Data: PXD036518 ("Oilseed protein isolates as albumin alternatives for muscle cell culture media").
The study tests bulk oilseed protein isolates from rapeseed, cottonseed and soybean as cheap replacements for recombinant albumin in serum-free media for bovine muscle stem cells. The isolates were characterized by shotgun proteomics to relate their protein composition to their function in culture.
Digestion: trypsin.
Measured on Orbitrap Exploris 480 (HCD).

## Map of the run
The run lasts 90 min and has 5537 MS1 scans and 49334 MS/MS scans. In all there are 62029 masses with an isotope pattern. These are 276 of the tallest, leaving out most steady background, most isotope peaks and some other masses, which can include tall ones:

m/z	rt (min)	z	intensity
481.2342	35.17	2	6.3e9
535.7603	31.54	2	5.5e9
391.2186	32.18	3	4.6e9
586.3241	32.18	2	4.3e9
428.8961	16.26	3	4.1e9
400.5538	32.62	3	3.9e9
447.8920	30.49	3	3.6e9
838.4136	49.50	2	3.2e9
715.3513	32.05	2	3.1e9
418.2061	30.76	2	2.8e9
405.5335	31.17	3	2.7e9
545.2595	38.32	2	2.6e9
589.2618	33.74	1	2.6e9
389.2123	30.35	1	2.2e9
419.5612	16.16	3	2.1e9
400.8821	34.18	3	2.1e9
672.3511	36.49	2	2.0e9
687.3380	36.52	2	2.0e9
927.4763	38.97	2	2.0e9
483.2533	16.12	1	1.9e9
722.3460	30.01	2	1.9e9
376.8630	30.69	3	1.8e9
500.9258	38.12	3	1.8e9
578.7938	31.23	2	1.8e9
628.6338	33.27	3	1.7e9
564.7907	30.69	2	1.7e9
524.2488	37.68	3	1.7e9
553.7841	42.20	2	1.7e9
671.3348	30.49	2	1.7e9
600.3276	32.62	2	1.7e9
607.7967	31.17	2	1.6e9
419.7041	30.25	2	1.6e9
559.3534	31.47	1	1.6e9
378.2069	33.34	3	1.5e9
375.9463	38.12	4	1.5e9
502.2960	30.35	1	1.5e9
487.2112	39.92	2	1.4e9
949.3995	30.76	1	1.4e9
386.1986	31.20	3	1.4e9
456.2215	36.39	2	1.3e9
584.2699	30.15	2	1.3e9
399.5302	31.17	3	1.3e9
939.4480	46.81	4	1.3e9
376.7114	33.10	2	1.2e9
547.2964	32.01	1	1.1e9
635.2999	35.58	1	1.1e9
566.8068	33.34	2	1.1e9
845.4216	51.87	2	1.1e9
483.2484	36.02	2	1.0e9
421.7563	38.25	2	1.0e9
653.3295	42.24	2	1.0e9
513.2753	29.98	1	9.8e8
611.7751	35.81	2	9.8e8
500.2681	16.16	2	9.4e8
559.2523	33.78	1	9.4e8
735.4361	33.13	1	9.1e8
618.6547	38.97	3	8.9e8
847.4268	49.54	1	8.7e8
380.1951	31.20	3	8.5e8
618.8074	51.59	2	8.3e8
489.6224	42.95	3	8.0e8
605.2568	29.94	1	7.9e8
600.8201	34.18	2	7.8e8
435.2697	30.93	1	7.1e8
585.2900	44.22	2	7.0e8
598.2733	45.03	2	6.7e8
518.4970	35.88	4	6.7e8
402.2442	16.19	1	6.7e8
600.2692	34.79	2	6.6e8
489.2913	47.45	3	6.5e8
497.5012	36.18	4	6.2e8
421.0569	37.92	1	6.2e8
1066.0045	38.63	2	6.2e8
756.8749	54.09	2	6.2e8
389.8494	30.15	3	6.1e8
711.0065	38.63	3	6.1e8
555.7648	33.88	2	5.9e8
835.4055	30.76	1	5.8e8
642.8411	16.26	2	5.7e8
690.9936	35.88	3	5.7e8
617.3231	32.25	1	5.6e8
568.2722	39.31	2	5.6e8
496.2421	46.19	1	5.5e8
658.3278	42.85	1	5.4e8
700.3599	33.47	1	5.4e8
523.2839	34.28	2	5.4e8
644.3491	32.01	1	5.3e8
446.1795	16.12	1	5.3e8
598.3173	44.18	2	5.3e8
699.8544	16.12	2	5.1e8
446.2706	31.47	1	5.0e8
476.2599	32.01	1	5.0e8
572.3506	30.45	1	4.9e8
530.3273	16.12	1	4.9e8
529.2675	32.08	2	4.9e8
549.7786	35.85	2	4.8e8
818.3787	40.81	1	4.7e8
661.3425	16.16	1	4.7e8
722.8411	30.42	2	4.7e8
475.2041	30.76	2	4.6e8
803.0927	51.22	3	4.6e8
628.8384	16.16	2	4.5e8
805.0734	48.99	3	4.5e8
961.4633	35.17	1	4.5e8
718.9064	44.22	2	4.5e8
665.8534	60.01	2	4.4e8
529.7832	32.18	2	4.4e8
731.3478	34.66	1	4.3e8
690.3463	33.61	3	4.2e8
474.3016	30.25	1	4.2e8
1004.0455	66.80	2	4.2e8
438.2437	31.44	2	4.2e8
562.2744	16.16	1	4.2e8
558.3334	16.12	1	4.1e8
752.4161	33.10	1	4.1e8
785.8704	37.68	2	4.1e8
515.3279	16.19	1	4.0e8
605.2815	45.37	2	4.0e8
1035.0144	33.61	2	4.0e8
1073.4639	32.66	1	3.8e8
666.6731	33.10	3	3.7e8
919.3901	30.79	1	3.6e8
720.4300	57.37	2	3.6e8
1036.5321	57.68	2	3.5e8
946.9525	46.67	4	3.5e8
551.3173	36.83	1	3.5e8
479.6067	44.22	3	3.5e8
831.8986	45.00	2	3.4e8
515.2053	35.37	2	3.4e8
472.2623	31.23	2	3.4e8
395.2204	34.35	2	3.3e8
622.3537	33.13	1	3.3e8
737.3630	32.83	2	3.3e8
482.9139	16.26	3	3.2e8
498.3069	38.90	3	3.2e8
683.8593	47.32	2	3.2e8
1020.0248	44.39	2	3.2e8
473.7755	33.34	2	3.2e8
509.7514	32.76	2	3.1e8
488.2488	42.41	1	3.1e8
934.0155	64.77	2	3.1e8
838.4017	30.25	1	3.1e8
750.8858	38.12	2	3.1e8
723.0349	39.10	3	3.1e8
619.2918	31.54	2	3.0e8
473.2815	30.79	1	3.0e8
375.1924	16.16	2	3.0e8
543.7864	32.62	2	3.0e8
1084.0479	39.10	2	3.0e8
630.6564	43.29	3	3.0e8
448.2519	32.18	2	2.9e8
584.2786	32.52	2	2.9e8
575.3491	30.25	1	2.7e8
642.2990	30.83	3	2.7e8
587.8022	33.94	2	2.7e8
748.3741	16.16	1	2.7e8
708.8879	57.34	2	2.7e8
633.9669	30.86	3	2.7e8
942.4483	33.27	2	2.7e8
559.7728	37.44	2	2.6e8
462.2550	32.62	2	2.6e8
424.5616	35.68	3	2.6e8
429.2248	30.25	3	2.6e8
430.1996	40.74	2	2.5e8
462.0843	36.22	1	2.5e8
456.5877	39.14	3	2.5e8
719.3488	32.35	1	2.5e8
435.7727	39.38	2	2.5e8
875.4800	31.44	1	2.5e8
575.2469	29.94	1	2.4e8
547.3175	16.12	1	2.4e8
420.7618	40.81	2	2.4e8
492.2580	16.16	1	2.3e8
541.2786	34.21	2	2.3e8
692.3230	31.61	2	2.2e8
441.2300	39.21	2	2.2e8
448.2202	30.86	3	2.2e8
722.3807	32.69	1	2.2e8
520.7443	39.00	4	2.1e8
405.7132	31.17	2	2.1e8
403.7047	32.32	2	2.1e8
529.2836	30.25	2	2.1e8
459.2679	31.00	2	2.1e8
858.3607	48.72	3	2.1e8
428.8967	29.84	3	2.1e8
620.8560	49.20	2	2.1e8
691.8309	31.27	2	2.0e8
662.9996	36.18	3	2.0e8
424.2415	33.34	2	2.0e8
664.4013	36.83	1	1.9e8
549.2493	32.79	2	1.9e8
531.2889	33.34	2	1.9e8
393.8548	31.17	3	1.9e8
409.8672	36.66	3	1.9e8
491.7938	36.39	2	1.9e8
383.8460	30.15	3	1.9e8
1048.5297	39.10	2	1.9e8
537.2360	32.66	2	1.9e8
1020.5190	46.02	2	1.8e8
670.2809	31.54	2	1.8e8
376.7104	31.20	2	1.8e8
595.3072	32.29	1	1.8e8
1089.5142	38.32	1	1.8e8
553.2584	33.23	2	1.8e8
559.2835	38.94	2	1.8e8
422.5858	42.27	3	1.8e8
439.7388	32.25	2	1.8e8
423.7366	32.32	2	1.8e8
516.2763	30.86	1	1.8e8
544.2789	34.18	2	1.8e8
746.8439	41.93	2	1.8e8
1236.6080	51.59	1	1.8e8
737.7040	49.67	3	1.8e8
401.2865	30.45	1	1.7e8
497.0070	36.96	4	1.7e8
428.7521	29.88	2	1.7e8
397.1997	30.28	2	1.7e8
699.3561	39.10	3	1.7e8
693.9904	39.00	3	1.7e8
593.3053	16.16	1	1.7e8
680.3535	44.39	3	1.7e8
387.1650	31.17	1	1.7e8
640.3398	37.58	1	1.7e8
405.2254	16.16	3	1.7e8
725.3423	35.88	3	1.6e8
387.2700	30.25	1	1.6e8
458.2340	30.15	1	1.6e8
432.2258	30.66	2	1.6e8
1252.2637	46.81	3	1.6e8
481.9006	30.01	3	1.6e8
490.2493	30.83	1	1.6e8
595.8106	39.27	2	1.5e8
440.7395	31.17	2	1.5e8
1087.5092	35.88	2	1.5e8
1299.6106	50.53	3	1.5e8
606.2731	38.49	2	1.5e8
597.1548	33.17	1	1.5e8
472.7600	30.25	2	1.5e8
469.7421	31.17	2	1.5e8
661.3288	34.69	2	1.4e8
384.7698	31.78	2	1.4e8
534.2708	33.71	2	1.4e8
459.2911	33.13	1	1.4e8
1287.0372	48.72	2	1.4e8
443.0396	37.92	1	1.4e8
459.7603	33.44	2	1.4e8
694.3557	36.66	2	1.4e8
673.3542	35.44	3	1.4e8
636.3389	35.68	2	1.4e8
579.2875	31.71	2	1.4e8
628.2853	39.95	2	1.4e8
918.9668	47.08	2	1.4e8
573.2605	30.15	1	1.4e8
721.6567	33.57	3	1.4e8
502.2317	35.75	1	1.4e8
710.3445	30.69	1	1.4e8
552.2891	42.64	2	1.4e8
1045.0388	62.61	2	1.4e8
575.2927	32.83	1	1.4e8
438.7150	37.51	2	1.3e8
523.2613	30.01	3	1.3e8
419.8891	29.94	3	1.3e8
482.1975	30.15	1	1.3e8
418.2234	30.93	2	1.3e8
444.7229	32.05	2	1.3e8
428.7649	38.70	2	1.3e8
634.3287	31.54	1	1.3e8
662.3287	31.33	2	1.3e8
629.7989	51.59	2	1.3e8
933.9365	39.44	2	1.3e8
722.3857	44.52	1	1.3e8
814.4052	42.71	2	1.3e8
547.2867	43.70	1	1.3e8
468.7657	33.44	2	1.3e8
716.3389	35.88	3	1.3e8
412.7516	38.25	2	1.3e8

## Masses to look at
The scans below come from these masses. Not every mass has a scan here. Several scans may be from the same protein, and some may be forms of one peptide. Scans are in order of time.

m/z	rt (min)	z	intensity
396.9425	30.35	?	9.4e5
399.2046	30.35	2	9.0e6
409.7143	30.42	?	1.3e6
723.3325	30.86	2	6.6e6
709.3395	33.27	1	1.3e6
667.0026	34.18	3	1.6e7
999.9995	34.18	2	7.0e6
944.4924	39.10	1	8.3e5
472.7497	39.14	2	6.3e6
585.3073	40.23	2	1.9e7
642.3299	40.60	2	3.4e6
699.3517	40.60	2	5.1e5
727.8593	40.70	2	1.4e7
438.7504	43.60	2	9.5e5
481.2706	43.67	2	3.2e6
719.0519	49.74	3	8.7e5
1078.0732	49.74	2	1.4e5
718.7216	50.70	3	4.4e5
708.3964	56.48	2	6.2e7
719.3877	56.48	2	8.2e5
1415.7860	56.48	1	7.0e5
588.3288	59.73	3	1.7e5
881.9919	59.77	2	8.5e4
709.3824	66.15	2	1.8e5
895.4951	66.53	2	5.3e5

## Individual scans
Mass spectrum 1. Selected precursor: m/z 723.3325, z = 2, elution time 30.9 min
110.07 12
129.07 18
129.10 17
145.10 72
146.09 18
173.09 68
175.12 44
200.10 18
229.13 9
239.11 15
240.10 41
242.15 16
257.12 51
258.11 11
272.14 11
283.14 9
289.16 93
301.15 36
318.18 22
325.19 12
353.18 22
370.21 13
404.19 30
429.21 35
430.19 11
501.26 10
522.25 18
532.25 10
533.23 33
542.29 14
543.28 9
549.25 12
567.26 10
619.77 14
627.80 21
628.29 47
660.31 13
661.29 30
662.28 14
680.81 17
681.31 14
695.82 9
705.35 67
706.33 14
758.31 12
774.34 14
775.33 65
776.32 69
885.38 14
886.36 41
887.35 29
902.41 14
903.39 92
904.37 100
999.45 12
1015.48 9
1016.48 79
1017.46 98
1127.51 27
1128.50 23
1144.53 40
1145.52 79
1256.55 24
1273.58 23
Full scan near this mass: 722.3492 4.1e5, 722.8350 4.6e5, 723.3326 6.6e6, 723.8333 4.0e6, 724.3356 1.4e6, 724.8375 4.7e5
Sequence: TAQQLQN(deam)QQ(deam)DNR
Estimated probability: 0.30
Lower-ranked matches: TAQQLQ(deam)NQQ(deam)DNR (prob. 0.30); TAQQLQN(deam)Q(deam)QDNR (prob. 0.15); TAQQLQNQ(deam)Q(deam)DNR (prob. 0.10); other (prob. 0.15)
These differ only in where the modification sits.
Protein: Cruciferin (CRUA, P11090) (or a close relative), if the peptide is right
Peak annotations (best match):
145.10  a2
173.09  b2
175.12  y1
200.10  internal AQ
229.13  internal QQ-CO
242.15  internal QL
257.12  internal QQ
258.11  internal QQ(deam)
272.14  y2-NH3
283.14  b3-H2O
289.16  y2
301.15  b3
370.21  internal QQL
404.19  y3
429.21  b4
533.23  y4
542.29  b5
628.29  y10-H2O++
661.29  y5
758.31  y6-H2O
776.32  y6
886.36  y7-H2O
887.35  y7-NH3
904.37  y7
999.45  y8-H2O
1017.46  y8
1127.51  y9-H2O
1128.50  y9-NH3
1145.52  y9
1256.55  y10-NH3
1273.58  y10

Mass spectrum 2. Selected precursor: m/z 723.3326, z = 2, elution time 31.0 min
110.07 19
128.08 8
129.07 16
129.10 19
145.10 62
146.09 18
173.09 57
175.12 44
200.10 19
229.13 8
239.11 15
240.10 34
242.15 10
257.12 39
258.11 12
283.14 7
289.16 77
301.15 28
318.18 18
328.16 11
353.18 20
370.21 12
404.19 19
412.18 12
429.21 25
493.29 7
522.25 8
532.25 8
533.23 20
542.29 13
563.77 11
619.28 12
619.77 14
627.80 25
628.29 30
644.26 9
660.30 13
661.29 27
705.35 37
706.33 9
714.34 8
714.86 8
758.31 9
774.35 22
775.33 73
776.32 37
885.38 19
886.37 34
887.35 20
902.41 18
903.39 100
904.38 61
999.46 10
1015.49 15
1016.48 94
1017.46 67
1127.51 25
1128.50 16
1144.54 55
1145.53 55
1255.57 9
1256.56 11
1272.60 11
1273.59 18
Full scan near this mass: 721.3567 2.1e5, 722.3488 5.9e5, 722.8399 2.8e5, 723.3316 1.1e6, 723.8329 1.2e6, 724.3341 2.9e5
Sequence: TAQQLQN(deam)QQ(deam)DNR
Estimated probability: 0.30
Lower-ranked matches: TAQQLQ(deam)NQQ(deam)DNR (prob. 0.25); TAQQLQN(deam)Q(deam)QDNR (prob. 0.15); TAQQLQNQQ(deam)DNR isolated at M+1 (prob. 0.15); other (prob. 0.15)
Protein: Cruciferin (CRUA, P11090) (or a close relative)
Peak annotations (best match):
145.10  a2
173.09  b2
175.12  y1
200.10  internal AQ
229.13  internal QQ-CO
242.15  internal QL
257.12  internal QQ
258.11  internal QQ(deam)
283.14  b3-H2O
289.16  y2
301.15  b3
328.16  internal AQQ
370.21  internal QQL
404.19  y3
412.18  b4-NH3
429.21  b4
533.23  y4
542.29  b5
628.29  y10-H2O++
644.26  y5-NH3
661.29  y5
714.34  precursor-H2O++
758.31  y6-H2O
776.32  y6
886.37  y7-H2O
887.35  y7-NH3
904.38  y7
999.46  y8-H2O
1017.46  y8
1127.51  y9-H2O
1128.50  y9-NH3
1145.53  y9
1255.57  y10-H2O
1256.56  y10-NH3
1273.59  y10

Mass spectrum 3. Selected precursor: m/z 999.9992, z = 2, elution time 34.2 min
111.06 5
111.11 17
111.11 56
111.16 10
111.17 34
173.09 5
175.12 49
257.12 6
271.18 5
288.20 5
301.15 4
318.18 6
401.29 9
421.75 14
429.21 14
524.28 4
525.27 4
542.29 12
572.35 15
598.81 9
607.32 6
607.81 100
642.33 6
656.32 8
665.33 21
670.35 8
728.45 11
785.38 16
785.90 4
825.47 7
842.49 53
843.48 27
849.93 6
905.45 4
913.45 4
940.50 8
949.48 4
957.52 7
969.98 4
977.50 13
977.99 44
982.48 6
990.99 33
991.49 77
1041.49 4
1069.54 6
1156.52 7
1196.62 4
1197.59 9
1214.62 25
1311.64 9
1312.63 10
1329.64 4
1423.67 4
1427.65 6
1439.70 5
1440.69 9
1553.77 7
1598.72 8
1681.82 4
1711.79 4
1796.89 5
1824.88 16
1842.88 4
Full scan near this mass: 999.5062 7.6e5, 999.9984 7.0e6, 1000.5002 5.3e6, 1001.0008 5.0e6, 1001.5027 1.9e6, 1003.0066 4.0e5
Sequence: TAQQLQN(deam)QQ(deam)DNRGNIIR
Estimated probability: 0.98
Lower-ranked matches: none
Protein: Cruciferin (CRUA, P11090) (or a close relative)
Peak annotations:
173.09  b2
175.12  y1
257.12  internal QQ
271.18  y2-NH3
288.20  y2
301.15  b3
401.29  y3
429.21  b4
524.28  b5-H2O
525.27  b5-NH3
542.29  b5
572.35  y5
598.81  y10-H2O++
607.81  y10++
656.32  y11-H2O++
665.33  y11++
670.35  b6
728.45  y6
785.38  b7
785.90  y13++
825.47  y7-NH3
842.49  y7
849.93  y14++
913.45  b8
940.50  y8-NH3
949.48  y16++
957.52  y8
990.99  precursor-H2O++
991.49  precursor-NH3++
1069.54  y9-NH3
1196.62  y10-H2O
1197.59  y10-NH3
1214.62  y10
1311.64  y11-H2O
1312.63  y11-NH3
1329.64  y11
1427.65  b12
1439.70  y12-H2O
1440.69  y12-NH3
1553.77  y13-NH3
1598.72  b14
1681.82  y14-NH3
1711.79  b15
1796.89  a16
1824.88  b16

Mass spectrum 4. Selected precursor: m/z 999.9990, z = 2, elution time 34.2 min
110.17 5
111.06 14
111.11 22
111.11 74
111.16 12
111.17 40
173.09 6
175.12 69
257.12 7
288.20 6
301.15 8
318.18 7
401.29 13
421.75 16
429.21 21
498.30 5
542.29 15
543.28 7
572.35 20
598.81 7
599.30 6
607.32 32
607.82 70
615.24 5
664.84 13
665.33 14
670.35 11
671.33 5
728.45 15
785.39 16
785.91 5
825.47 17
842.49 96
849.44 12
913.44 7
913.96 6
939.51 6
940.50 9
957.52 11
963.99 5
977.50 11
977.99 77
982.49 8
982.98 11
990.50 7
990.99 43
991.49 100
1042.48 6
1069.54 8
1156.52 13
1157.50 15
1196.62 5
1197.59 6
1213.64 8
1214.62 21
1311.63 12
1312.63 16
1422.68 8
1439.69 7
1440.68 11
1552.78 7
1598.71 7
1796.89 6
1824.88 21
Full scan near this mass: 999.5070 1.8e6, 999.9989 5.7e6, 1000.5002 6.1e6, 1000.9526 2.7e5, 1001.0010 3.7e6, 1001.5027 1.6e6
The same precursor as scan 3 and at about the same time. The peaks in common include scan 3's y5, y6, y7, y8, y10, y10++, y11++ and y13++.
Sequence: TAQQLQN(deam)QQ(deam)DNRGNIIR
Estimated probability: 0.98
Lower-ranked matches: none
Protein: Cruciferin (CRUA, P11090) (or a close relative)
Peak annotations:
173.09  b2
175.12  y1
257.12  internal QQ
288.20  y2
301.15  b3
401.29  y3
429.21  b4
498.30  y4-NH3
542.29  b5
572.35  y5
598.81  y10-H2O++
599.30  y10-NH3++
607.82  y10++
665.33  y11++
670.35  b6
728.45  y6
785.39  b7
785.91  y13++
825.47  y7-NH3
842.49  y7
913.44  b8
913.96  y15++
939.51  y8-H2O
940.50  y8-NH3
957.52  y8
990.99  precursor-H2O++
991.49  precursor-NH3++
1042.48  b9
1069.54  y9-NH3
1157.50  b10
1196.62  y10-H2O
1197.59  y10-NH3
1214.62  y10
1311.63  y11-H2O
1312.63  y11-NH3
1439.69  y12-H2O
1440.68  y12-NH3
1552.78  y13-H2O
1598.71  b14
1796.89  a16
1824.88  b16

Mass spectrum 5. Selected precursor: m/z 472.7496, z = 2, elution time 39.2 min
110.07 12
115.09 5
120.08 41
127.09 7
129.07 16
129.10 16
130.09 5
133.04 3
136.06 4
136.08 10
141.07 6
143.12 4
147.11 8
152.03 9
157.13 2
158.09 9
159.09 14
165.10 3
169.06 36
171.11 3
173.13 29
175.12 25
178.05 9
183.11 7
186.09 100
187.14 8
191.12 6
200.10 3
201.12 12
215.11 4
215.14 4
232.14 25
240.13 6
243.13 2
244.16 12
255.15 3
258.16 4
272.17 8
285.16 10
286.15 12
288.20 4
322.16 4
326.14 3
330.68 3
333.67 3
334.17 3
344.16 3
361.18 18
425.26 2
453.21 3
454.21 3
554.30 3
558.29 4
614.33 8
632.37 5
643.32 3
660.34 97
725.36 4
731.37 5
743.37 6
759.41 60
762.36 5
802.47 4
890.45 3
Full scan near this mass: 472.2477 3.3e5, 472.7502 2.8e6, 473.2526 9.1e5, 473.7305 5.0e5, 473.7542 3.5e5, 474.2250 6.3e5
Sequence: GQVWIEGR
Estimated probability: 0.98
Lower-ranked matches: none
Protein: Cruciferin (CRUA, P11090) (or a close relative)
Peak annotations:
158.09  a2
159.09  W immonium
169.06  b2-NH3
175.12  y1
186.09  b2
215.11  y2-NH3
215.14  internal IE-CO
232.14  y2
243.13  internal IE
258.16  internal VW-CO
285.16  b3
286.15  internal VW
322.16  y5-NH3++
330.68  y5++
344.16  y3-NH3
361.18  y3
454.21  b4-NH3
643.32  y5-NH3
660.34  y5
759.41  y6

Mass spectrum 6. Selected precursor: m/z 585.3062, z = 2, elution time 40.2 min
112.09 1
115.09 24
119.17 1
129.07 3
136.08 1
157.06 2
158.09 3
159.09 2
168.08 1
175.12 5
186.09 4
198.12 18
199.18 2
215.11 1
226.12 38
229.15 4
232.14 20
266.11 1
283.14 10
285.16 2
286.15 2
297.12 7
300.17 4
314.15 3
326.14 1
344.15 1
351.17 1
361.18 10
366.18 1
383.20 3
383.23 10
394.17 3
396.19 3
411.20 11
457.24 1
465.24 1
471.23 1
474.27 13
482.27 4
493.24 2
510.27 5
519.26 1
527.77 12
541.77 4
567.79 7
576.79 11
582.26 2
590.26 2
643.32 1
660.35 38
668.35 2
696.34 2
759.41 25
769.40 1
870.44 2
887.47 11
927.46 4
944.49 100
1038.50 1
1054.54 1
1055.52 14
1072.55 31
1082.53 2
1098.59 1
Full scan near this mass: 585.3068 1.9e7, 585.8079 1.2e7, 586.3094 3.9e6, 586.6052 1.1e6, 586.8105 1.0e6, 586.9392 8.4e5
Compared with scan 5, this peptide measures about 225.11 Da heavier. Shared peaks include that scan's y1, y2, y3, y5 and y6. Shifted by that mass: scan 5's b2 to 411.20 (b4 here), b3 to 510.27 (b5 here).
Sequence: PQGQVWIEGR
Estimated probability: 0.99
Lower-ranked matches: none
Protein: Cruciferin (CRUA, P11090) (or a close relative)
Peak annotations:
112.09  R-NH3 immonium
158.09  y1-NH3
159.09  W immonium
175.12  y1
186.09  internal QG
198.12  a2
215.11  y2-NH3
226.12  b2
232.14  y2
266.11  b3-NH3
283.14  b3
285.16  internal GQV
286.15  internal VW
314.15  internal QGQ
344.15  y3-NH3
361.18  y3
383.20  a4
394.17  b4-NH3
411.20  b4
457.24  y4-NH3
471.23  internal GQVW
474.27  y4
482.27  a5
493.24  b5-NH3
510.27  b5
527.77  y9-H2O++
576.79  precursor-NH3++
643.32  y5-NH3
660.35  y5
668.35  a6
696.34  b6
759.41  y6
870.44  y7-NH3
887.47  y7
927.46  y8-NH3
944.49  y8
1054.54  y9-H2O
1055.52  y9-NH3
1072.55  y9

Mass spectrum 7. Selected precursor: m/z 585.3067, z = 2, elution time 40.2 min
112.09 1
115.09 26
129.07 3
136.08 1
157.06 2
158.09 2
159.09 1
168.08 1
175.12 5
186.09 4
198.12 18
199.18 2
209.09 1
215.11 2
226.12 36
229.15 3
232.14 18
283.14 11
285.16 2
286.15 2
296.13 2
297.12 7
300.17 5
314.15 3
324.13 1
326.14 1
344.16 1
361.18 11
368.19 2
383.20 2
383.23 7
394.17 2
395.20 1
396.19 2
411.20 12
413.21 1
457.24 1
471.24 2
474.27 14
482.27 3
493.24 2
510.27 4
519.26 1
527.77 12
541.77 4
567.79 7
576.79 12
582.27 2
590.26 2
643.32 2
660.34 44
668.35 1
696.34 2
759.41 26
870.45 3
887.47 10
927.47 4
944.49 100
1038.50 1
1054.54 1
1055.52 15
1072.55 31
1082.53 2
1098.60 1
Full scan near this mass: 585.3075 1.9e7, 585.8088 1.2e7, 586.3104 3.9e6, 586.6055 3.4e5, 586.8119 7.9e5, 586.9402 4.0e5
The same precursor as scan 6 and at about the same time. Recurring here: that scan's y2, y3, y4, y5, y6, y7, y8 and y9.
Sequence: PQGQVWIEGR
Estimated probability: 0.99
Lower-ranked matches: none
Protein: Cruciferin (CRUA, P11090) (or a close relative)
Peak annotations:
112.09  R-NH3 immonium
158.09  y1-NH3
159.09  W immonium
175.12  y1
186.09  internal QG
198.12  a2
209.09  b2-NH3
215.11  y2-NH3
226.12  b2
232.14  y2
283.14  b3
285.16  internal GQV
286.15  internal VW
314.15  internal QGQ
344.16  y3-NH3
361.18  y3
383.20  a4
394.17  b4-NH3
411.20  b4
413.21  internal QGQV
457.24  y4-NH3
471.24  internal GQVW
474.27  y4
482.27  a5
493.24  b5-NH3
510.27  b5
527.77  y9-H2O++
576.79  precursor-NH3++
643.32  y5-NH3
660.34  y5
668.35  a6
696.34  b6
759.41  y6
870.45  y7-NH3
887.47  y7
927.47  y8-NH3
944.49  y8
1054.54  y9-H2O
1055.52  y9-NH3
1072.55  y9

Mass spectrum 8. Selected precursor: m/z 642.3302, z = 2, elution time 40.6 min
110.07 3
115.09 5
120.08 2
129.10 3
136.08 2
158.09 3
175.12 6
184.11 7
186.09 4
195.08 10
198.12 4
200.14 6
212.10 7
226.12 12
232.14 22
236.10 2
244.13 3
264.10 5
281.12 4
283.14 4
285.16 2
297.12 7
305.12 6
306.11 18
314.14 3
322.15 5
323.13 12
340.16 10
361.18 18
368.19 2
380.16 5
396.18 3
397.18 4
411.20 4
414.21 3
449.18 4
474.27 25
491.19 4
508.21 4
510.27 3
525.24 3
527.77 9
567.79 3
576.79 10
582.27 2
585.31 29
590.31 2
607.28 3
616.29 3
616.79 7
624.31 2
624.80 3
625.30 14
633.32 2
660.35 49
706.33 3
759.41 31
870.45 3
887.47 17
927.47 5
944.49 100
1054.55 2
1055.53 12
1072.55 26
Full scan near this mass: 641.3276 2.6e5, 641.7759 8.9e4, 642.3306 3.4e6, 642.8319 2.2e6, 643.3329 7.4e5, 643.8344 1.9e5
Against scan 7, this peptide measures about 114.05 Da heavier. The peaks in common include that scan's y2, y3, y4, y5, y6, y7, y8 and y9. Moved by the same mass: scan 7's b2 to 340.16 (b3 here), b3 to 397.18 (b4 here), b4 to 525.24 (b5 here), b5 to 624.31 (b6 here).
Sequence: NPQGQVWIEGR
Estimated probability: 0.99
Lower-ranked matches: none
Protein: Cruciferin (CRUA, P11090) (or a close relative)
Peak annotations:
158.09  y1-NH3
175.12  y1
184.11  a2
186.09  internal QG
195.08  b2-NH3
198.12  internal PQ-CO
212.10  b2
226.12  internal PQ
232.14  y2
283.14  internal PQG
285.16  internal GQV
314.14  internal QGQ
322.15  b3-H2O
323.13  b3-NH3
340.16  b3
361.18  y3
380.16  b4-NH3
397.18  b4
411.20  internal PQGQ
474.27  y4
508.21  b5-NH3
510.27  internal PQGQV
525.24  b5
527.77  y9-H2O++
576.79  y10-NH3++
585.31  y10++
607.28  b6-NH3
624.31  b6
633.32  precursor-H2O++
660.35  y5
759.41  y6
870.45  y7-NH3
887.47  y7
927.47  y8-NH3
944.49  y8
1054.55  y9-H2O
1055.53  y9-NH3
1072.55  y9

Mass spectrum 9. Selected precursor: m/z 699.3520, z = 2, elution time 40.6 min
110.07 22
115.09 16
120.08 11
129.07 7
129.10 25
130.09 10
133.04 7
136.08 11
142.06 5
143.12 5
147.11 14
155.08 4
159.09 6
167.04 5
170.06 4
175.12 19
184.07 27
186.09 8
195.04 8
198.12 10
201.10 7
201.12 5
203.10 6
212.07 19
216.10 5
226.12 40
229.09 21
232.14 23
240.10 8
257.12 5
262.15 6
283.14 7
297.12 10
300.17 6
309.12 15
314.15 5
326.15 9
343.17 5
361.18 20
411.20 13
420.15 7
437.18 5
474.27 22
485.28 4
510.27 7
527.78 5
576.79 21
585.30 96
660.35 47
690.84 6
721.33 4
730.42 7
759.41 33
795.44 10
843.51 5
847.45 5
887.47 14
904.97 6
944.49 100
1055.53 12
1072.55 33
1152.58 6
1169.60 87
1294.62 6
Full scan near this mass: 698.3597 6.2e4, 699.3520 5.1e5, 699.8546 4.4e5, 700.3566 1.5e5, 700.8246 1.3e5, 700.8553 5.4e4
Relative to scan 8, the neutral mass is about 114.04 Da heavier. The two peak together, so the shorter may have broken off the longer in the ion source. Shared peaks include scan 8's y3, y4, y5, y6, y7, y8, y9 and y10++. Shifted by that mass: that scan's b2 to 326.15 (b3 here).
Sequence: NNPQGQVWIEGR
Estimated probability: 0.99
Lower-ranked matches: none
Protein: Cruciferin (CRUA, P11090) (or a close relative)
Peak annotations:
159.09  W immonium
175.12  y1
186.09  internal QG
198.12  internal PQ-CO
201.10  a2
212.07  b2-NH3
226.12  internal PQ
229.09  b2
232.14  y2
283.14  internal PQG
309.12  b3-NH3
314.15  internal QGQ
326.15  b3
343.17  y3-H2O
361.18  y3
411.20  internal PQGQ
437.18  b4-NH3
474.27  y4
510.27  internal PQGQV
527.78  y9-H2O++
576.79  y10-NH3++
585.30  y10++
660.35  y5
690.84  precursor-NH3++
721.33  b7-NH3
759.41  y6
887.47  y7
944.49  y8
1055.53  y9-NH3
1072.55  y9
1152.58  y10-NH3
1169.60  y10

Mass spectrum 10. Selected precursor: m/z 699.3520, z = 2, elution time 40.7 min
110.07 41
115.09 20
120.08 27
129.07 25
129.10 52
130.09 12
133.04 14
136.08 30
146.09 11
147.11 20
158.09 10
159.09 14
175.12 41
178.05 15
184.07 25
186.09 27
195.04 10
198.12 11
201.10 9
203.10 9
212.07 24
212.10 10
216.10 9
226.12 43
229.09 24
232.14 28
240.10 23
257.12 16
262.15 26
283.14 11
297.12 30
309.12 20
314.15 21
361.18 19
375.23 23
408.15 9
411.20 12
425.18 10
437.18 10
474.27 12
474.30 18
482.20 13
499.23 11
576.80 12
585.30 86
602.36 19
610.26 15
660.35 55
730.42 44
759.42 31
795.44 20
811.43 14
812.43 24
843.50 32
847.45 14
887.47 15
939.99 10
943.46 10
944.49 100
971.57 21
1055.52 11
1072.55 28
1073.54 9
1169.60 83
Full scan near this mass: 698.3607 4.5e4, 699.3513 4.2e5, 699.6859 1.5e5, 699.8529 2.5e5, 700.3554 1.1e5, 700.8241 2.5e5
The same precursor as scan 9 and at about the same time. Shared peaks include scan 9's y4, y5, y6, y7, y8, y9, y10 and y10++.
Sequence: NNPQGQVWIEGR
Estimated probability: 0.99
Lower-ranked matches: none
Protein: Cruciferin (CRUA, P11090) (or a close relative)
Peak annotations:
158.09  y1-NH3
159.09  W immonium
175.12  y1
186.09  internal QG
198.12  internal PQ-CO
201.10  a2
212.07  b2-NH3
212.10  internal NP
226.12  internal PQ
229.09  b2
232.14  y2
283.14  internal PQG
309.12  b3-NH3
314.15  internal QGQ
361.18  y3
411.20  internal PQGQ
437.18  b4-NH3
474.27  y4
576.80  y10-NH3++
585.30  y10++
660.35  y5
759.42  y6
887.47  y7
944.49  y8
1055.52  y9-NH3
1072.55  y9
1169.60  y10

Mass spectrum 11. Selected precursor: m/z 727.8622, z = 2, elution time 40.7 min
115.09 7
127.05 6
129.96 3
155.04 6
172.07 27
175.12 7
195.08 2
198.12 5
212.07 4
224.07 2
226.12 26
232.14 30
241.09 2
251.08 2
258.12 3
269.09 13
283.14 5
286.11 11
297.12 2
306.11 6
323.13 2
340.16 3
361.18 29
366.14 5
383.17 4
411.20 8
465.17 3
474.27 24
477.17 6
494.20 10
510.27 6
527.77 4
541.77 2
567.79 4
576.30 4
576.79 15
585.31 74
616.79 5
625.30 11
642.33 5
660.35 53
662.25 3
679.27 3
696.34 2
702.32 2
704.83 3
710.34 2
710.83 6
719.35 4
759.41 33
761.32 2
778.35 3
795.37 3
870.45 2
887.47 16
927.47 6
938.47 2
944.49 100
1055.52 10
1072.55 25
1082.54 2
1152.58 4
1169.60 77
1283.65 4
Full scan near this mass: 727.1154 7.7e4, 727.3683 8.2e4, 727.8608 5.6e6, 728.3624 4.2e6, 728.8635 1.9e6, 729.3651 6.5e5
Against scan 9, the neutral mass is about 57.02 Da heavier. Recurring here: scan 9's y4, y5, y6, y7, y8, y9, y10 and y10++. Shifted by that mass: scan 9's b2 to 286.11 (b3 here), b3 to 383.17 (b4 here).
Sequence: GNNPQGQVWIEGR
Estimated probability: 0.99
Lower-ranked matches: none
Protein: Cruciferin (CRUA, P11090) (or a close relative)
Peak annotations:
155.04  b2-NH3
172.07  b2
175.12  y1
198.12  internal PQ-CO
226.12  internal PQ
232.14  y2
258.12  a3
269.09  b3-NH3
283.14  internal PQG
286.11  b3
340.16  internal NPQ
361.18  y3
366.14  b4-NH3
383.17  b4
411.20  internal PQGQ
474.27  y4
494.20  b5-NH3
510.27  internal PQGQV
527.77  y9-H2O++
576.30  y10-H2O++
576.79  y10-NH3++
585.31  y10++
642.33  y11++
660.35  y5
679.27  b7-NH3
696.34  internal PQGQVW
719.35  precursor-NH3++
759.41  y6
778.35  b8-NH3
795.37  b8
870.45  y7-NH3
887.47  y7
927.47  y8-NH3
944.49  y8
1055.52  y9-NH3
1072.55  y9
1152.58  y10-NH3
1169.60  y10
1283.65  y11

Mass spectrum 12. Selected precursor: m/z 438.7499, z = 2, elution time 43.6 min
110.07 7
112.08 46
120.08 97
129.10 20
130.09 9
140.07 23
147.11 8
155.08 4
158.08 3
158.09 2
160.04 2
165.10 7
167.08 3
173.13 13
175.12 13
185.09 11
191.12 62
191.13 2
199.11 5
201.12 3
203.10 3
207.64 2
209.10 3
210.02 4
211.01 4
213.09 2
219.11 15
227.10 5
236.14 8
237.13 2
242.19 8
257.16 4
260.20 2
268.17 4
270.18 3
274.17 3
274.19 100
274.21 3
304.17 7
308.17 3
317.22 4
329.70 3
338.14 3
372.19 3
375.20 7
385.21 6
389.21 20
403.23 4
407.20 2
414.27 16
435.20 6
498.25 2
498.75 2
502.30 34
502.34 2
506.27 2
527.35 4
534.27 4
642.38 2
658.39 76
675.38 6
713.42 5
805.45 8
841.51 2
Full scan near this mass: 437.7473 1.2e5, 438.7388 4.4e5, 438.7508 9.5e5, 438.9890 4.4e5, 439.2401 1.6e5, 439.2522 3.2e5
Sequence: AFK(fo)IDVR
Estimated probability: 0.90
Lower-ranked matches: none
Protein: Cruciferin (CRUA, P11090) (or a close relative)
Peak annotations:
120.08  F immonium
158.09  y1-NH3
175.12  y1
191.12  a2
219.11  b2
242.19  internal K(fo)I-CO
257.16  y2-NH3
270.18  internal K(fo)I
274.19  y2
304.17  internal FK(fo)
329.70  y5++
372.19  y3-NH3
375.20  b3
385.21  internal K(fo)ID
389.21  y3
403.23  y6++
502.30  y4
658.39  y5
805.45  y6

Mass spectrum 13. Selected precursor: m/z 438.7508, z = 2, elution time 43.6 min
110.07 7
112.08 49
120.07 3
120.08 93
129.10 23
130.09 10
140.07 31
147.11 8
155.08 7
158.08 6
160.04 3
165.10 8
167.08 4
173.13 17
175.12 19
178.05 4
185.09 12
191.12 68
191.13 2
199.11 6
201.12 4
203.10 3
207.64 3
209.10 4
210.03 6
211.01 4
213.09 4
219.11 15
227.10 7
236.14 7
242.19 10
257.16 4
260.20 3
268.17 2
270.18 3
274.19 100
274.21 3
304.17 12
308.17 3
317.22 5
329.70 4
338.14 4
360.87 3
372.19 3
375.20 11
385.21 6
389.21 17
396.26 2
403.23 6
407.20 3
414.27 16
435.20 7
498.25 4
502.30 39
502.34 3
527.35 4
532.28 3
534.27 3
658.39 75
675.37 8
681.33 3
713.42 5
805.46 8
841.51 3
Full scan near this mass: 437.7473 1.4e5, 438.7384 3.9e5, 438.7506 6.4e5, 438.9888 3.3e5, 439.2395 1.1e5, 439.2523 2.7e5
Same precursor as scan 12 and at about the same time. Recurring here: scan 12's y1, y2, y3, y4, y5, y5++, y6 and y6++.
Sequence: AFK(fo)IDVR
Estimated probability: 0.90
Lower-ranked matches: none
Protein: Cruciferin (CRUA, P11090) (or a close relative)
Peak annotations:
120.08  F immonium
175.12  y1
191.12  a2
219.11  b2
242.19  internal K(fo)I-CO
257.16  y2-NH3
270.18  internal K(fo)I
274.19  y2
304.17  internal FK(fo)
329.70  y5++
372.19  y3-NH3
375.20  b3
385.21  internal K(fo)ID
389.21  y3
403.23  y6++
502.30  y4
532.28  internal FK(fo)ID
658.39  y5
805.46  y6

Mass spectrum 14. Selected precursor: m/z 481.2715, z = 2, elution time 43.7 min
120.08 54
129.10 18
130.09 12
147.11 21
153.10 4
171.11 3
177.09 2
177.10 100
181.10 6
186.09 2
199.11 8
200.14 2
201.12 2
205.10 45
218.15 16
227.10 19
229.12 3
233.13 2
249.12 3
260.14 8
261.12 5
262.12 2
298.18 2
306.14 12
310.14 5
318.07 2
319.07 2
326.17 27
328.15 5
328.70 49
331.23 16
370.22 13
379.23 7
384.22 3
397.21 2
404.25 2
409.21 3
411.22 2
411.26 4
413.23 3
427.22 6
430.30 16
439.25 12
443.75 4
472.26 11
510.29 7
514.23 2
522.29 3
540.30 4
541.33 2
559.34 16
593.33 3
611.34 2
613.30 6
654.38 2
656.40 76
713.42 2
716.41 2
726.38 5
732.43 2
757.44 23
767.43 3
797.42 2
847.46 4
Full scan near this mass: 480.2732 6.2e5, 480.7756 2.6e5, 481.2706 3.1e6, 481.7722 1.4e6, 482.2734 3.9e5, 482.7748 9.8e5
Sequence: GFTPEVLAK
Estimated probability: 0.99
Lower-ranked matches: none
Protein: Cruciferin (CRUA, P11090) (or a close relative)
Peak annotations:
120.08  F immonium
129.10  y1-H2O
130.09  y1-NH3
147.11  y1
171.11  internal TP-CO
177.10  a2
181.10  internal TP-H2O
199.11  internal TP
200.14  y2-H2O
201.12  y2-NH3
205.10  b2
218.15  y2
227.10  internal PE
229.12  internal EV
249.12  internal FT
306.14  b3
310.14  internal TPE-H2O
326.17  internal PEV
328.15  internal TPE
328.70  y6++
331.23  y3
370.22  y7-H2O++
379.23  y7++
427.22  internal TPEV
430.30  y4
439.25  internal PEVL
443.75  y8-H2O++
472.26  precursor-H2O++
510.29  internal PEVLA
514.23  b5-H2O
541.33  y5-H2O
559.34  y5
613.30  b6-H2O
656.40  y6
726.38  b7-H2O
757.44  y7
797.42  b8-H2O

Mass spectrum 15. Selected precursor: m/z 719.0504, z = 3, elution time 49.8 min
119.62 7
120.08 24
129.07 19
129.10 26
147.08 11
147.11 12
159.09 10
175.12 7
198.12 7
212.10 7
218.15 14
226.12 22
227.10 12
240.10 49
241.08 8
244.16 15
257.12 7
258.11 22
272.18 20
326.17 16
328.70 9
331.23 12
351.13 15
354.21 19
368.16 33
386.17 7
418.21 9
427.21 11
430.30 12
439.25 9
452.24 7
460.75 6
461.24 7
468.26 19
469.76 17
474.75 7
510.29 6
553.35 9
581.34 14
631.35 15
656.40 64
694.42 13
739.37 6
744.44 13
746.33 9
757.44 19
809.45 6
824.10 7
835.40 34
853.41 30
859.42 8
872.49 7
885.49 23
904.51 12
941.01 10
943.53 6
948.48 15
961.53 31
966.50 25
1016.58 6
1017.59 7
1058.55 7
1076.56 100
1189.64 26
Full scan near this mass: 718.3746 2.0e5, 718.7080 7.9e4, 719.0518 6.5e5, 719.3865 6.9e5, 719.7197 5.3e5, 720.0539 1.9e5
Against scan 14, this peptide measures about 1193.60 Da heavier. The peaks in common include scan 14's y1, y2, y3, y4, y6, y6++ and y7.
Sequence: EQQPQKNILN(deam)GFTPEVLAK
Estimated probability: 0.99
Lower-ranked matches: none
Protein: Cruciferin (CRUA, P11090) (or a close relative)
Peak annotations:
120.08  F immonium
129.10  y1-H2O
147.11  y1
198.12  internal QP-CO
218.15  y2
226.12  internal QP
227.10  internal PE
240.10  b2-H2O
241.08  b2-NH3
257.12  internal QQ
258.11  b2
326.17  internal PEV
328.70  y6++
331.23  y3
354.21  internal PQK
368.16  b3-H2O
386.17  b3
418.21  b7-H2O++
427.21  b7++
430.30  y4
439.25  internal PEVL
468.26  internal PQKN
474.75  b8-H2O++
510.29  internal PEVLA
581.34  internal PQKNI
656.40  y6
694.42  internal PQKNIL
739.37  b6
757.44  y7
835.40  b7-H2O
853.41  b7
885.49  y16++
904.51  y8
941.01  y17-NH3++
943.53  y9-H2O
948.48  b8-H2O
961.53  y9
966.50  b8
1058.55  y10-H2O
1076.56  y10
1189.64  y11

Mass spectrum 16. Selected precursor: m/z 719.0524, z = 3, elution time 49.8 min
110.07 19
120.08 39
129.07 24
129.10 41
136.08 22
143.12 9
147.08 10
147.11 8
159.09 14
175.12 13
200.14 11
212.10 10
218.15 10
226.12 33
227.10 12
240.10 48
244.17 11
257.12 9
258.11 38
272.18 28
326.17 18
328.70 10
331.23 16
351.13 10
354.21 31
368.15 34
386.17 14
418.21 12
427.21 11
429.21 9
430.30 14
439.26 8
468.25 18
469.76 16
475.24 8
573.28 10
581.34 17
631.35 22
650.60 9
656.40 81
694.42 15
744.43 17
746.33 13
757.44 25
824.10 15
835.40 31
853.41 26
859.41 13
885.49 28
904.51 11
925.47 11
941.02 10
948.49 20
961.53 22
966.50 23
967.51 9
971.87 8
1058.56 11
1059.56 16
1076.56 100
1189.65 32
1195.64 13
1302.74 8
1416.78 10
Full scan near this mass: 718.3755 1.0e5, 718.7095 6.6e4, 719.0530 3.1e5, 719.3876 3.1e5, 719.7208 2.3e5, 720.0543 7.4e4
Same precursor as scan 15 and at about the same time. Recurring here: scan 15's y6, y6++, y7, y8, y9, y10, y11 and y16++.
Sequence: EQQPQKNILN(deam)GFTPEVLAK
Estimated probability: 0.99
Lower-ranked matches: none
Protein: Cruciferin (CRUA, P11090) (or a close relative)
Peak annotations:
120.08  F immonium
129.10  y1-H2O
147.11  y1
200.14  y2-H2O
218.15  y2
226.12  internal QP
227.10  internal PE
240.10  b2-H2O
257.12  internal QQ
258.11  b2
326.17  internal PEV
328.70  y6++
331.23  y3
354.21  internal PQK
368.15  b3-H2O
386.17  b3
418.21  b7-H2O++
427.21  b7++
430.30  y4
439.26  internal PEVL
468.25  internal PQKN
475.24  b8-NH3++
581.34  internal PQKNI
656.40  y6
694.42  internal PQKNIL
757.44  y7
835.40  b7-H2O
853.41  b7
885.49  y16++
904.51  y8
941.02  y17-NH3++
948.49  b8-H2O
961.53  y9
966.50  b8
1076.56  y10
1189.65  y11
1416.78  y13

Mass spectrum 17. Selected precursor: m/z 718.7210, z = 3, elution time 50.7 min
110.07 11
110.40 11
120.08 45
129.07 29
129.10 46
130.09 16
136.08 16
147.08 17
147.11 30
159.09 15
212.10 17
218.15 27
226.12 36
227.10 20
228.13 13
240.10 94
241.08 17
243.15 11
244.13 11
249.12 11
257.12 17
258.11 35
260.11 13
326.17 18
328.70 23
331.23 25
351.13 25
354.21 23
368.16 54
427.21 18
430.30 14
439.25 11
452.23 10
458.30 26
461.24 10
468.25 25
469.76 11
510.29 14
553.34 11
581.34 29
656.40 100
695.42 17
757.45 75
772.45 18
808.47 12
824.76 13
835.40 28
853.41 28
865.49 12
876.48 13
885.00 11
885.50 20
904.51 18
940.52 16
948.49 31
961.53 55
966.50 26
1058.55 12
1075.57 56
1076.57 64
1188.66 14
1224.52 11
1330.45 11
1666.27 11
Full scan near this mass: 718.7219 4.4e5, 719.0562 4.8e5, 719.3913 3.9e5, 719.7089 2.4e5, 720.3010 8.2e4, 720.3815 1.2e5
Against scan 15, the neutral mass is about 0.99 Da lighter. Shared peaks include scan 15's y2, y3, y4, y6, y6++, y7, y8 and y9. Shifted by that mass, divided by the ion's charge: scan 15's y10 to 1075.57, y11 to 1188.66, y16++ to 885.00.
Sequence: EQQPQKNILNGFTPEVLAK
Estimated probability: 0.99
Lower-ranked matches: none
Protein: Cruciferin (CRUA, P11090) (or a close relative)
Peak annotations:
120.08  F immonium
129.10  y1-H2O
130.09  y1-NH3
147.11  y1
218.15  y2
226.12  internal QP
227.10  internal PE
228.13  internal NI
240.10  b2-H2O
241.08  b2-NH3
243.15  internal KN
249.12  internal FT
257.12  internal QQ
258.11  b2
326.17  internal PEV
328.70  y6++
331.23  y3
354.21  internal PQK
368.16  b3-H2O
427.21  b7++
430.30  y4
439.25  internal PEVL
468.25  internal PQKN
510.29  internal PEVLA
581.34  internal PQKNI
656.40  y6
757.45  y7
772.45  y14++
835.40  b7-H2O
853.41  b7
876.48  y16-NH3++
885.00  y16++
885.50  y16++ M+1
904.51  y8
940.52  y17-NH3++
948.49  b8-H2O
961.53  y9
966.50  b8
1058.55  y10-NH3
1075.57  y10
1076.57  y10 M+1
1188.66  y11

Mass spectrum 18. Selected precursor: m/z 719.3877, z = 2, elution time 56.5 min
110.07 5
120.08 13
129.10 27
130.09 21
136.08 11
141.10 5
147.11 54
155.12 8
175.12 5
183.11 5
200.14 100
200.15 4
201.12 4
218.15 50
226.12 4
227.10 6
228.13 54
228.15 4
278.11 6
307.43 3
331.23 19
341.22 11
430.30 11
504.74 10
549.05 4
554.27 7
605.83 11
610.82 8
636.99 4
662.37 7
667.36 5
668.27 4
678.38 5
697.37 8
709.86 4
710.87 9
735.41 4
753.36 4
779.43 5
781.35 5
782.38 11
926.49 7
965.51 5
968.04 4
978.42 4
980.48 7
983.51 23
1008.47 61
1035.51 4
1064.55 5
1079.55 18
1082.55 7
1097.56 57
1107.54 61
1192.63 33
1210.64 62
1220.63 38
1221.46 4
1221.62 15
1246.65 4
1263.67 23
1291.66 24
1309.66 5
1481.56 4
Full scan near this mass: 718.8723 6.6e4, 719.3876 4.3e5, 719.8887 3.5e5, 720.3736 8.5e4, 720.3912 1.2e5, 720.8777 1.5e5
Against scan 14, this peptide measures about 476.23 Da heavier. Recurring here: that scan's y1, y2, y3 and y4.
Sequence: NILNGFTPEVLAK with a sodium ion in place of a proton (+21.982 Da); the site is not settled
Estimated probability: 0.90
Lower-ranked matches: none
Protein: Cruciferin (CRUA, P11090) (or a close relative)
Peak annotations:
120.08  F immonium
129.10  y1-H2O
130.09  y1-NH3
147.11  y1
200.14  a2
201.12  y2-NH3
218.15  y2
228.13  b2
331.23  y3
341.22  b3
430.30  y4
605.83  y11++
662.37  y12++
678.38  y6
710.87  precursor-NH3++
779.43  y7
926.49  y8
965.51  y9-H2O
980.48  a9
983.51  y9
1008.47  b9
1079.55  y10-H2O
1097.56  y10
1107.54  b10
1192.63  y11-H2O
1210.64  y11
1220.63  b11
1263.67  a12
1291.66  b12

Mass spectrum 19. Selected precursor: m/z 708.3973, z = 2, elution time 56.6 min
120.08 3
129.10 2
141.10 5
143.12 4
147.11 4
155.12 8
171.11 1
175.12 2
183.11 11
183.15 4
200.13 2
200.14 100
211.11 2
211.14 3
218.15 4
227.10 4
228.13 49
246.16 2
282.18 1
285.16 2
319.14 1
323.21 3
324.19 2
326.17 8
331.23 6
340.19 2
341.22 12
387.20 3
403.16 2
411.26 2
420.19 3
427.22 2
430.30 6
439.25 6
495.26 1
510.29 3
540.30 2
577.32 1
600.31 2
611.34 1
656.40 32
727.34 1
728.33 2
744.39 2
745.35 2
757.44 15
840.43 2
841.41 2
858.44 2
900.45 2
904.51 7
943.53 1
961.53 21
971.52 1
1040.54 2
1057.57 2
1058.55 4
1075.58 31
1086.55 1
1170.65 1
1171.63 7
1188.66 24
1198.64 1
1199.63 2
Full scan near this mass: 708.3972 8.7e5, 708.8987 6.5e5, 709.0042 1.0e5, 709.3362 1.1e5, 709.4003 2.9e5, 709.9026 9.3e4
Against scan 18, the neutral mass is about 21.98 Da lighter. Shared peaks include scan 18's b2, b3, y1, y2, y3 and y4. Shifted by that mass: that scan's b11 to 1198.64, y6 to 656.40, y7 to 757.44, y8 to 904.51, y9 to 961.53.
Sequence: NILNGFTPEVLAK
Estimated probability: 0.99
Lower-ranked matches: none
Protein: Cruciferin (CRUA, P11090) (or a close relative)
Peak annotations:
120.08  F immonium
129.10  y1-H2O
147.11  y1
200.14  a2
211.11  b2-NH3
218.15  y2
227.10  internal PE
228.13  b2
285.16  internal LNG
319.14  internal NGF
323.21  b3-H2O
324.19  b3-NH3
326.17  internal PEV
331.23  y3
341.22  b3
420.19  internal NGFT
427.22  internal TPEV
430.30  y4
439.25  internal PEVL
495.26  b5-NH3
510.29  internal PEVLA
656.40  y6
757.44  y7
840.43  b8-NH3
904.51  y8
943.53  y9-H2O
961.53  y9
1057.57  y10-H2O
1058.55  y10-NH3
1075.58  y10
1170.65  y11-H2O
1171.63  y11-NH3
1188.66  y11
1198.64  b11

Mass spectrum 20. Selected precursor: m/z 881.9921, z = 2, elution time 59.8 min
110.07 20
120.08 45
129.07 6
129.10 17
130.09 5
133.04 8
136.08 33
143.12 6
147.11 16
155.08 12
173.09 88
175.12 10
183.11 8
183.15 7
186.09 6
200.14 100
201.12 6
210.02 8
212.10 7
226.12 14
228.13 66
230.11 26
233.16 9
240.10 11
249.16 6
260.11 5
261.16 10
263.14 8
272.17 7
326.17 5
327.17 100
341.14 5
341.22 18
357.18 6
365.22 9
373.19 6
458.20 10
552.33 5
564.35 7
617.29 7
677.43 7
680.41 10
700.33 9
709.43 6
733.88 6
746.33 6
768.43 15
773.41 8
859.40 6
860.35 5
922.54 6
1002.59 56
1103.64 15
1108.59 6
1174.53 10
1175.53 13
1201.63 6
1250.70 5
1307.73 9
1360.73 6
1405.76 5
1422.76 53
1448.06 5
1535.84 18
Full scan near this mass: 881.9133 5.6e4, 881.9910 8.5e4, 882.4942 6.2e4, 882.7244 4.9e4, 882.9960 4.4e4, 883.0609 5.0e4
Against scan 19, the neutral mass is about 347.19 Da heavier. The peaks in common include that scan's b2, b3 and y1. Shifted by that mass: scan 19's y10 to 1422.76 (y13 here), y11 to 1535.84 (y14 here).
Sequence: NILN(deam)GFTPEVLAKAFK
Estimated probability: 0.99
Lower-ranked matches: none
Protein: Cruciferin (CRUA, P11090) (or a close relative)
Peak annotations:
120.08  F immonium
129.10  y1-H2O
130.09  y1-NH3
147.11  y1
200.14  a2
228.13  b2
326.17  internal PEV
341.22  b3
365.22  y3
552.33  y10++
564.35  y5
677.43  y6
768.43  y14++
1002.59  y9
1103.64  y10
1250.70  y11
1307.73  y12
1422.76  y13
1535.84  y14

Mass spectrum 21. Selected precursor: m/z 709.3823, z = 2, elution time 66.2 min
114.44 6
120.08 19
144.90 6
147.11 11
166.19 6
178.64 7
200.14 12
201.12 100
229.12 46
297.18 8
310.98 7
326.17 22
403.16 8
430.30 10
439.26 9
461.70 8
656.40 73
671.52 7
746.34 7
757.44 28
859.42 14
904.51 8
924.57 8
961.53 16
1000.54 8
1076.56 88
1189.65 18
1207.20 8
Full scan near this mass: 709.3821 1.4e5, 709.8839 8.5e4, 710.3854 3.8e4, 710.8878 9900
Against scan 19, this peptide measures about 1.97 Da heavier. Shared peaks include scan 19's y1, y4, y6, y7, y8 and y9.
Sequence: N(deam)ILN(deam)GFTPEVLAK
Estimated probability: 0.95
Lower-ranked matches: none
Protein: Cruciferin (CRUA, P11090) (or a close relative)
Peak annotations:
120.08  F immonium
147.11  y1
200.14  y2-H2O
201.12  a2
229.12  b2
326.17  internal PEV
430.30  y4
439.26  internal PEVL
656.40  y6
757.44  y7
859.42  b8
904.51  y8
961.53  y9
1076.56  y10
1189.65  y11

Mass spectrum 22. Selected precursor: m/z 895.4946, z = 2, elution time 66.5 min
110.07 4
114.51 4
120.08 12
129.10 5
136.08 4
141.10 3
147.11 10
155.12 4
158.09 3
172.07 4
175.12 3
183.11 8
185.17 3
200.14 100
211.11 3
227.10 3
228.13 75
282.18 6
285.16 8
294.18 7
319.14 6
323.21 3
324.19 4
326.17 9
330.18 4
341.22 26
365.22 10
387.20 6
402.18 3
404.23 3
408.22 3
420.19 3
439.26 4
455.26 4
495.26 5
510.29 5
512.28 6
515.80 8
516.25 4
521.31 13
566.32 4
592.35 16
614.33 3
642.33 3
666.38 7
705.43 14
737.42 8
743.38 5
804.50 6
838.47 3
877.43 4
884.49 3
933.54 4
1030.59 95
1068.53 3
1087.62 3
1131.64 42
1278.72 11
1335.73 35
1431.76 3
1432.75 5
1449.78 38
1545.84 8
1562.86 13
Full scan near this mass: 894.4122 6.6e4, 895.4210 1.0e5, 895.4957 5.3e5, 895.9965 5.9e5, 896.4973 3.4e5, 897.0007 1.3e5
Relative to scan 20, this peptide measures about 27.00 Da heavier. Shared peaks include scan 20's b2, b3, y1 and y3. Shifted by that mass: that scan's y13 to 1449.78, y14 to 1562.86.
Sequence: NILNGFTPEVLAK(fo)AFK
Estimated probability: 0.90
Lower-ranked matches: none
Protein: Cruciferin (CRUA, P11090) (or a close relative)
Peak annotations:
120.08  F immonium
129.10  y1-H2O
147.11  y1
172.07  internal NG
200.14  a2
211.11  b2-NH3
227.10  internal PE
228.13  b2
285.16  internal LNG
294.18  y2
319.14  internal NGF
323.21  b3-H2O
324.19  b3-NH3
326.17  internal PEV
341.22  b3
365.22  y3
420.19  internal NGFT
439.26  internal PEVL
455.26  b4
495.26  b5-NH3
510.29  internal PEVLA
512.28  b5
515.80  y9++
521.31  y4
566.32  y10++
592.35  y5
642.33  b6-NH3
666.38  internal PEVLAK(fo)
705.43  y6
743.38  b7-NH3
804.50  y7
838.47  y15++
933.54  y8
1030.59  y9
1068.53  b10-NH3
1131.64  y10
1278.72  y11
1335.73  y12
1431.76  y13-H2O
1432.75  y13-NH3
1449.78  y13
1545.84  y14-NH3
1562.86  y14

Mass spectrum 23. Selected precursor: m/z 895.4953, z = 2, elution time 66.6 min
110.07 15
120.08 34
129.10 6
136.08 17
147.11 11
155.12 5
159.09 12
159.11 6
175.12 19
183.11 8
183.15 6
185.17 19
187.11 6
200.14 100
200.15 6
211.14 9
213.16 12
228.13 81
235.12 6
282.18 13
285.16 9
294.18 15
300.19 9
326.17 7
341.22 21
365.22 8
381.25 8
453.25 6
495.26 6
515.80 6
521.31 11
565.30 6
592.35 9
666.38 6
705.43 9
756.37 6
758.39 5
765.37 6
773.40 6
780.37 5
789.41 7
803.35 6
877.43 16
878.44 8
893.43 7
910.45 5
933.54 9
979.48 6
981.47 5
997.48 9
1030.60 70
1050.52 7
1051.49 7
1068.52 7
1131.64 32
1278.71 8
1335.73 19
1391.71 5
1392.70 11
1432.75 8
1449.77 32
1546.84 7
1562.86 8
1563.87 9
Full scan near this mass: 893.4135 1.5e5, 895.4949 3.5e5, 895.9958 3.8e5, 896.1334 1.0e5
Same precursor as scan 22 and at about the same time. The peaks in common include that scan's y8, y9, y9++, y10, y11, y12, y13 and y14.
Sequence: NILNGFTPEVLAK(fo)AFK
Estimated probability: 0.90
Lower-ranked matches: none
Protein: Cruciferin (CRUA, P11090) (or a close relative)
Peak annotations:
120.08  F immonium
129.10  y1-H2O
147.11  y1
185.17  internal VL-CO
200.14  a2
213.16  internal VL
228.13  b2
285.16  internal LNG
294.18  y2
326.17  internal PEV
341.22  b3
365.22  y3
495.26  b5-NH3
515.80  y9++
521.31  y4
592.35  y5
666.38  internal PEVLAK(fo)
705.43  y6
933.54  y8
1030.60  y9
1131.64  y10
1278.71  y11
1335.73  y12
1432.75  y13-NH3
1449.77  y13
1562.86  y14
1563.87  y14 M+1

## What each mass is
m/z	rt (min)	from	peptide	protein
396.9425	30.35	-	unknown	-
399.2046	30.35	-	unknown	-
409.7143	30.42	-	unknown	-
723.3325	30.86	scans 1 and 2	TAQQLQN(deam)QQ(deam)DNR (modification uncertain)	CRUA (or a close relative)
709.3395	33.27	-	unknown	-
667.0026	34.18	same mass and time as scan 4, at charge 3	TAQQLQN(deam)QQ(deam)DNRGNIIR	CRUA (or a close relative)
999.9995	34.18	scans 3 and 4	TAQQLQN(deam)QQ(deam)DNRGNIIR	CRUA (or a close relative)
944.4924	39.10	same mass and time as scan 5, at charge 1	GQVWIEGR	CRUA (or a close relative)
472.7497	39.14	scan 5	GQVWIEGR	CRUA (or a close relative)
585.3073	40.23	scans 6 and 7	PQGQVWIEGR	CRUA (or a close relative)
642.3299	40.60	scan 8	NPQGQVWIEGR	CRUA (or a close relative)
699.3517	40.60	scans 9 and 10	NNPQGQVWIEGR	CRUA (or a close relative)
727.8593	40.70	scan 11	GNNPQGQVWIEGR	CRUA (or a close relative)
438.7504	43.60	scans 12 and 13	AFK(fo)IDVR	CRUA (or a close relative)
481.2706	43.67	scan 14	GFTPEVLAK	CRUA (or a close relative)
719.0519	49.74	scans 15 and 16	EQQPQKNILN(deam)GFTPEVLAK	CRUA (or a close relative)
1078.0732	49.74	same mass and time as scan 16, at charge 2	EQQPQKNILN(deam)GFTPEVLAK	CRUA (or a close relative)
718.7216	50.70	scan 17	EQQPQKNILNGFTPEVLAK	CRUA (or a close relative)
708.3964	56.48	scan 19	NILNGFTPEVLAK	CRUA (or a close relative)
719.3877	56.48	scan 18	NILNGFTPEVLAK plus a sodium ion in place of a proton (+21.982 Da), site not determined	CRUA (or a close relative)
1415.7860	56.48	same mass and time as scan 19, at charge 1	NILNGFTPEVLAK	CRUA (or a close relative)
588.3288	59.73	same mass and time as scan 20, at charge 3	NILN(deam)GFTPEVLAKAFK	CRUA (or a close relative)
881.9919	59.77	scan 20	NILN(deam)GFTPEVLAKAFK	CRUA (or a close relative)
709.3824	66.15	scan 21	N(deam)ILN(deam)GFTPEVLAK	CRUA (or a close relative)
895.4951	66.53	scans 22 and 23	NILNGFTPEVLAK(fo)AFK	CRUA (or a close relative)

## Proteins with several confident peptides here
- Scans 2, 3, 4, 5, 6, 7, 8, 9, 10, 11, 12, 13, 14, 15, 16, 17, 18, 19, 20, 21, 22 and 23: 12 peptides of Cruciferin (CRUA, P11090). These scans cover residues 221-276 of its 488 residues. Each could also come from a close relative. Scan 1 may belong here too.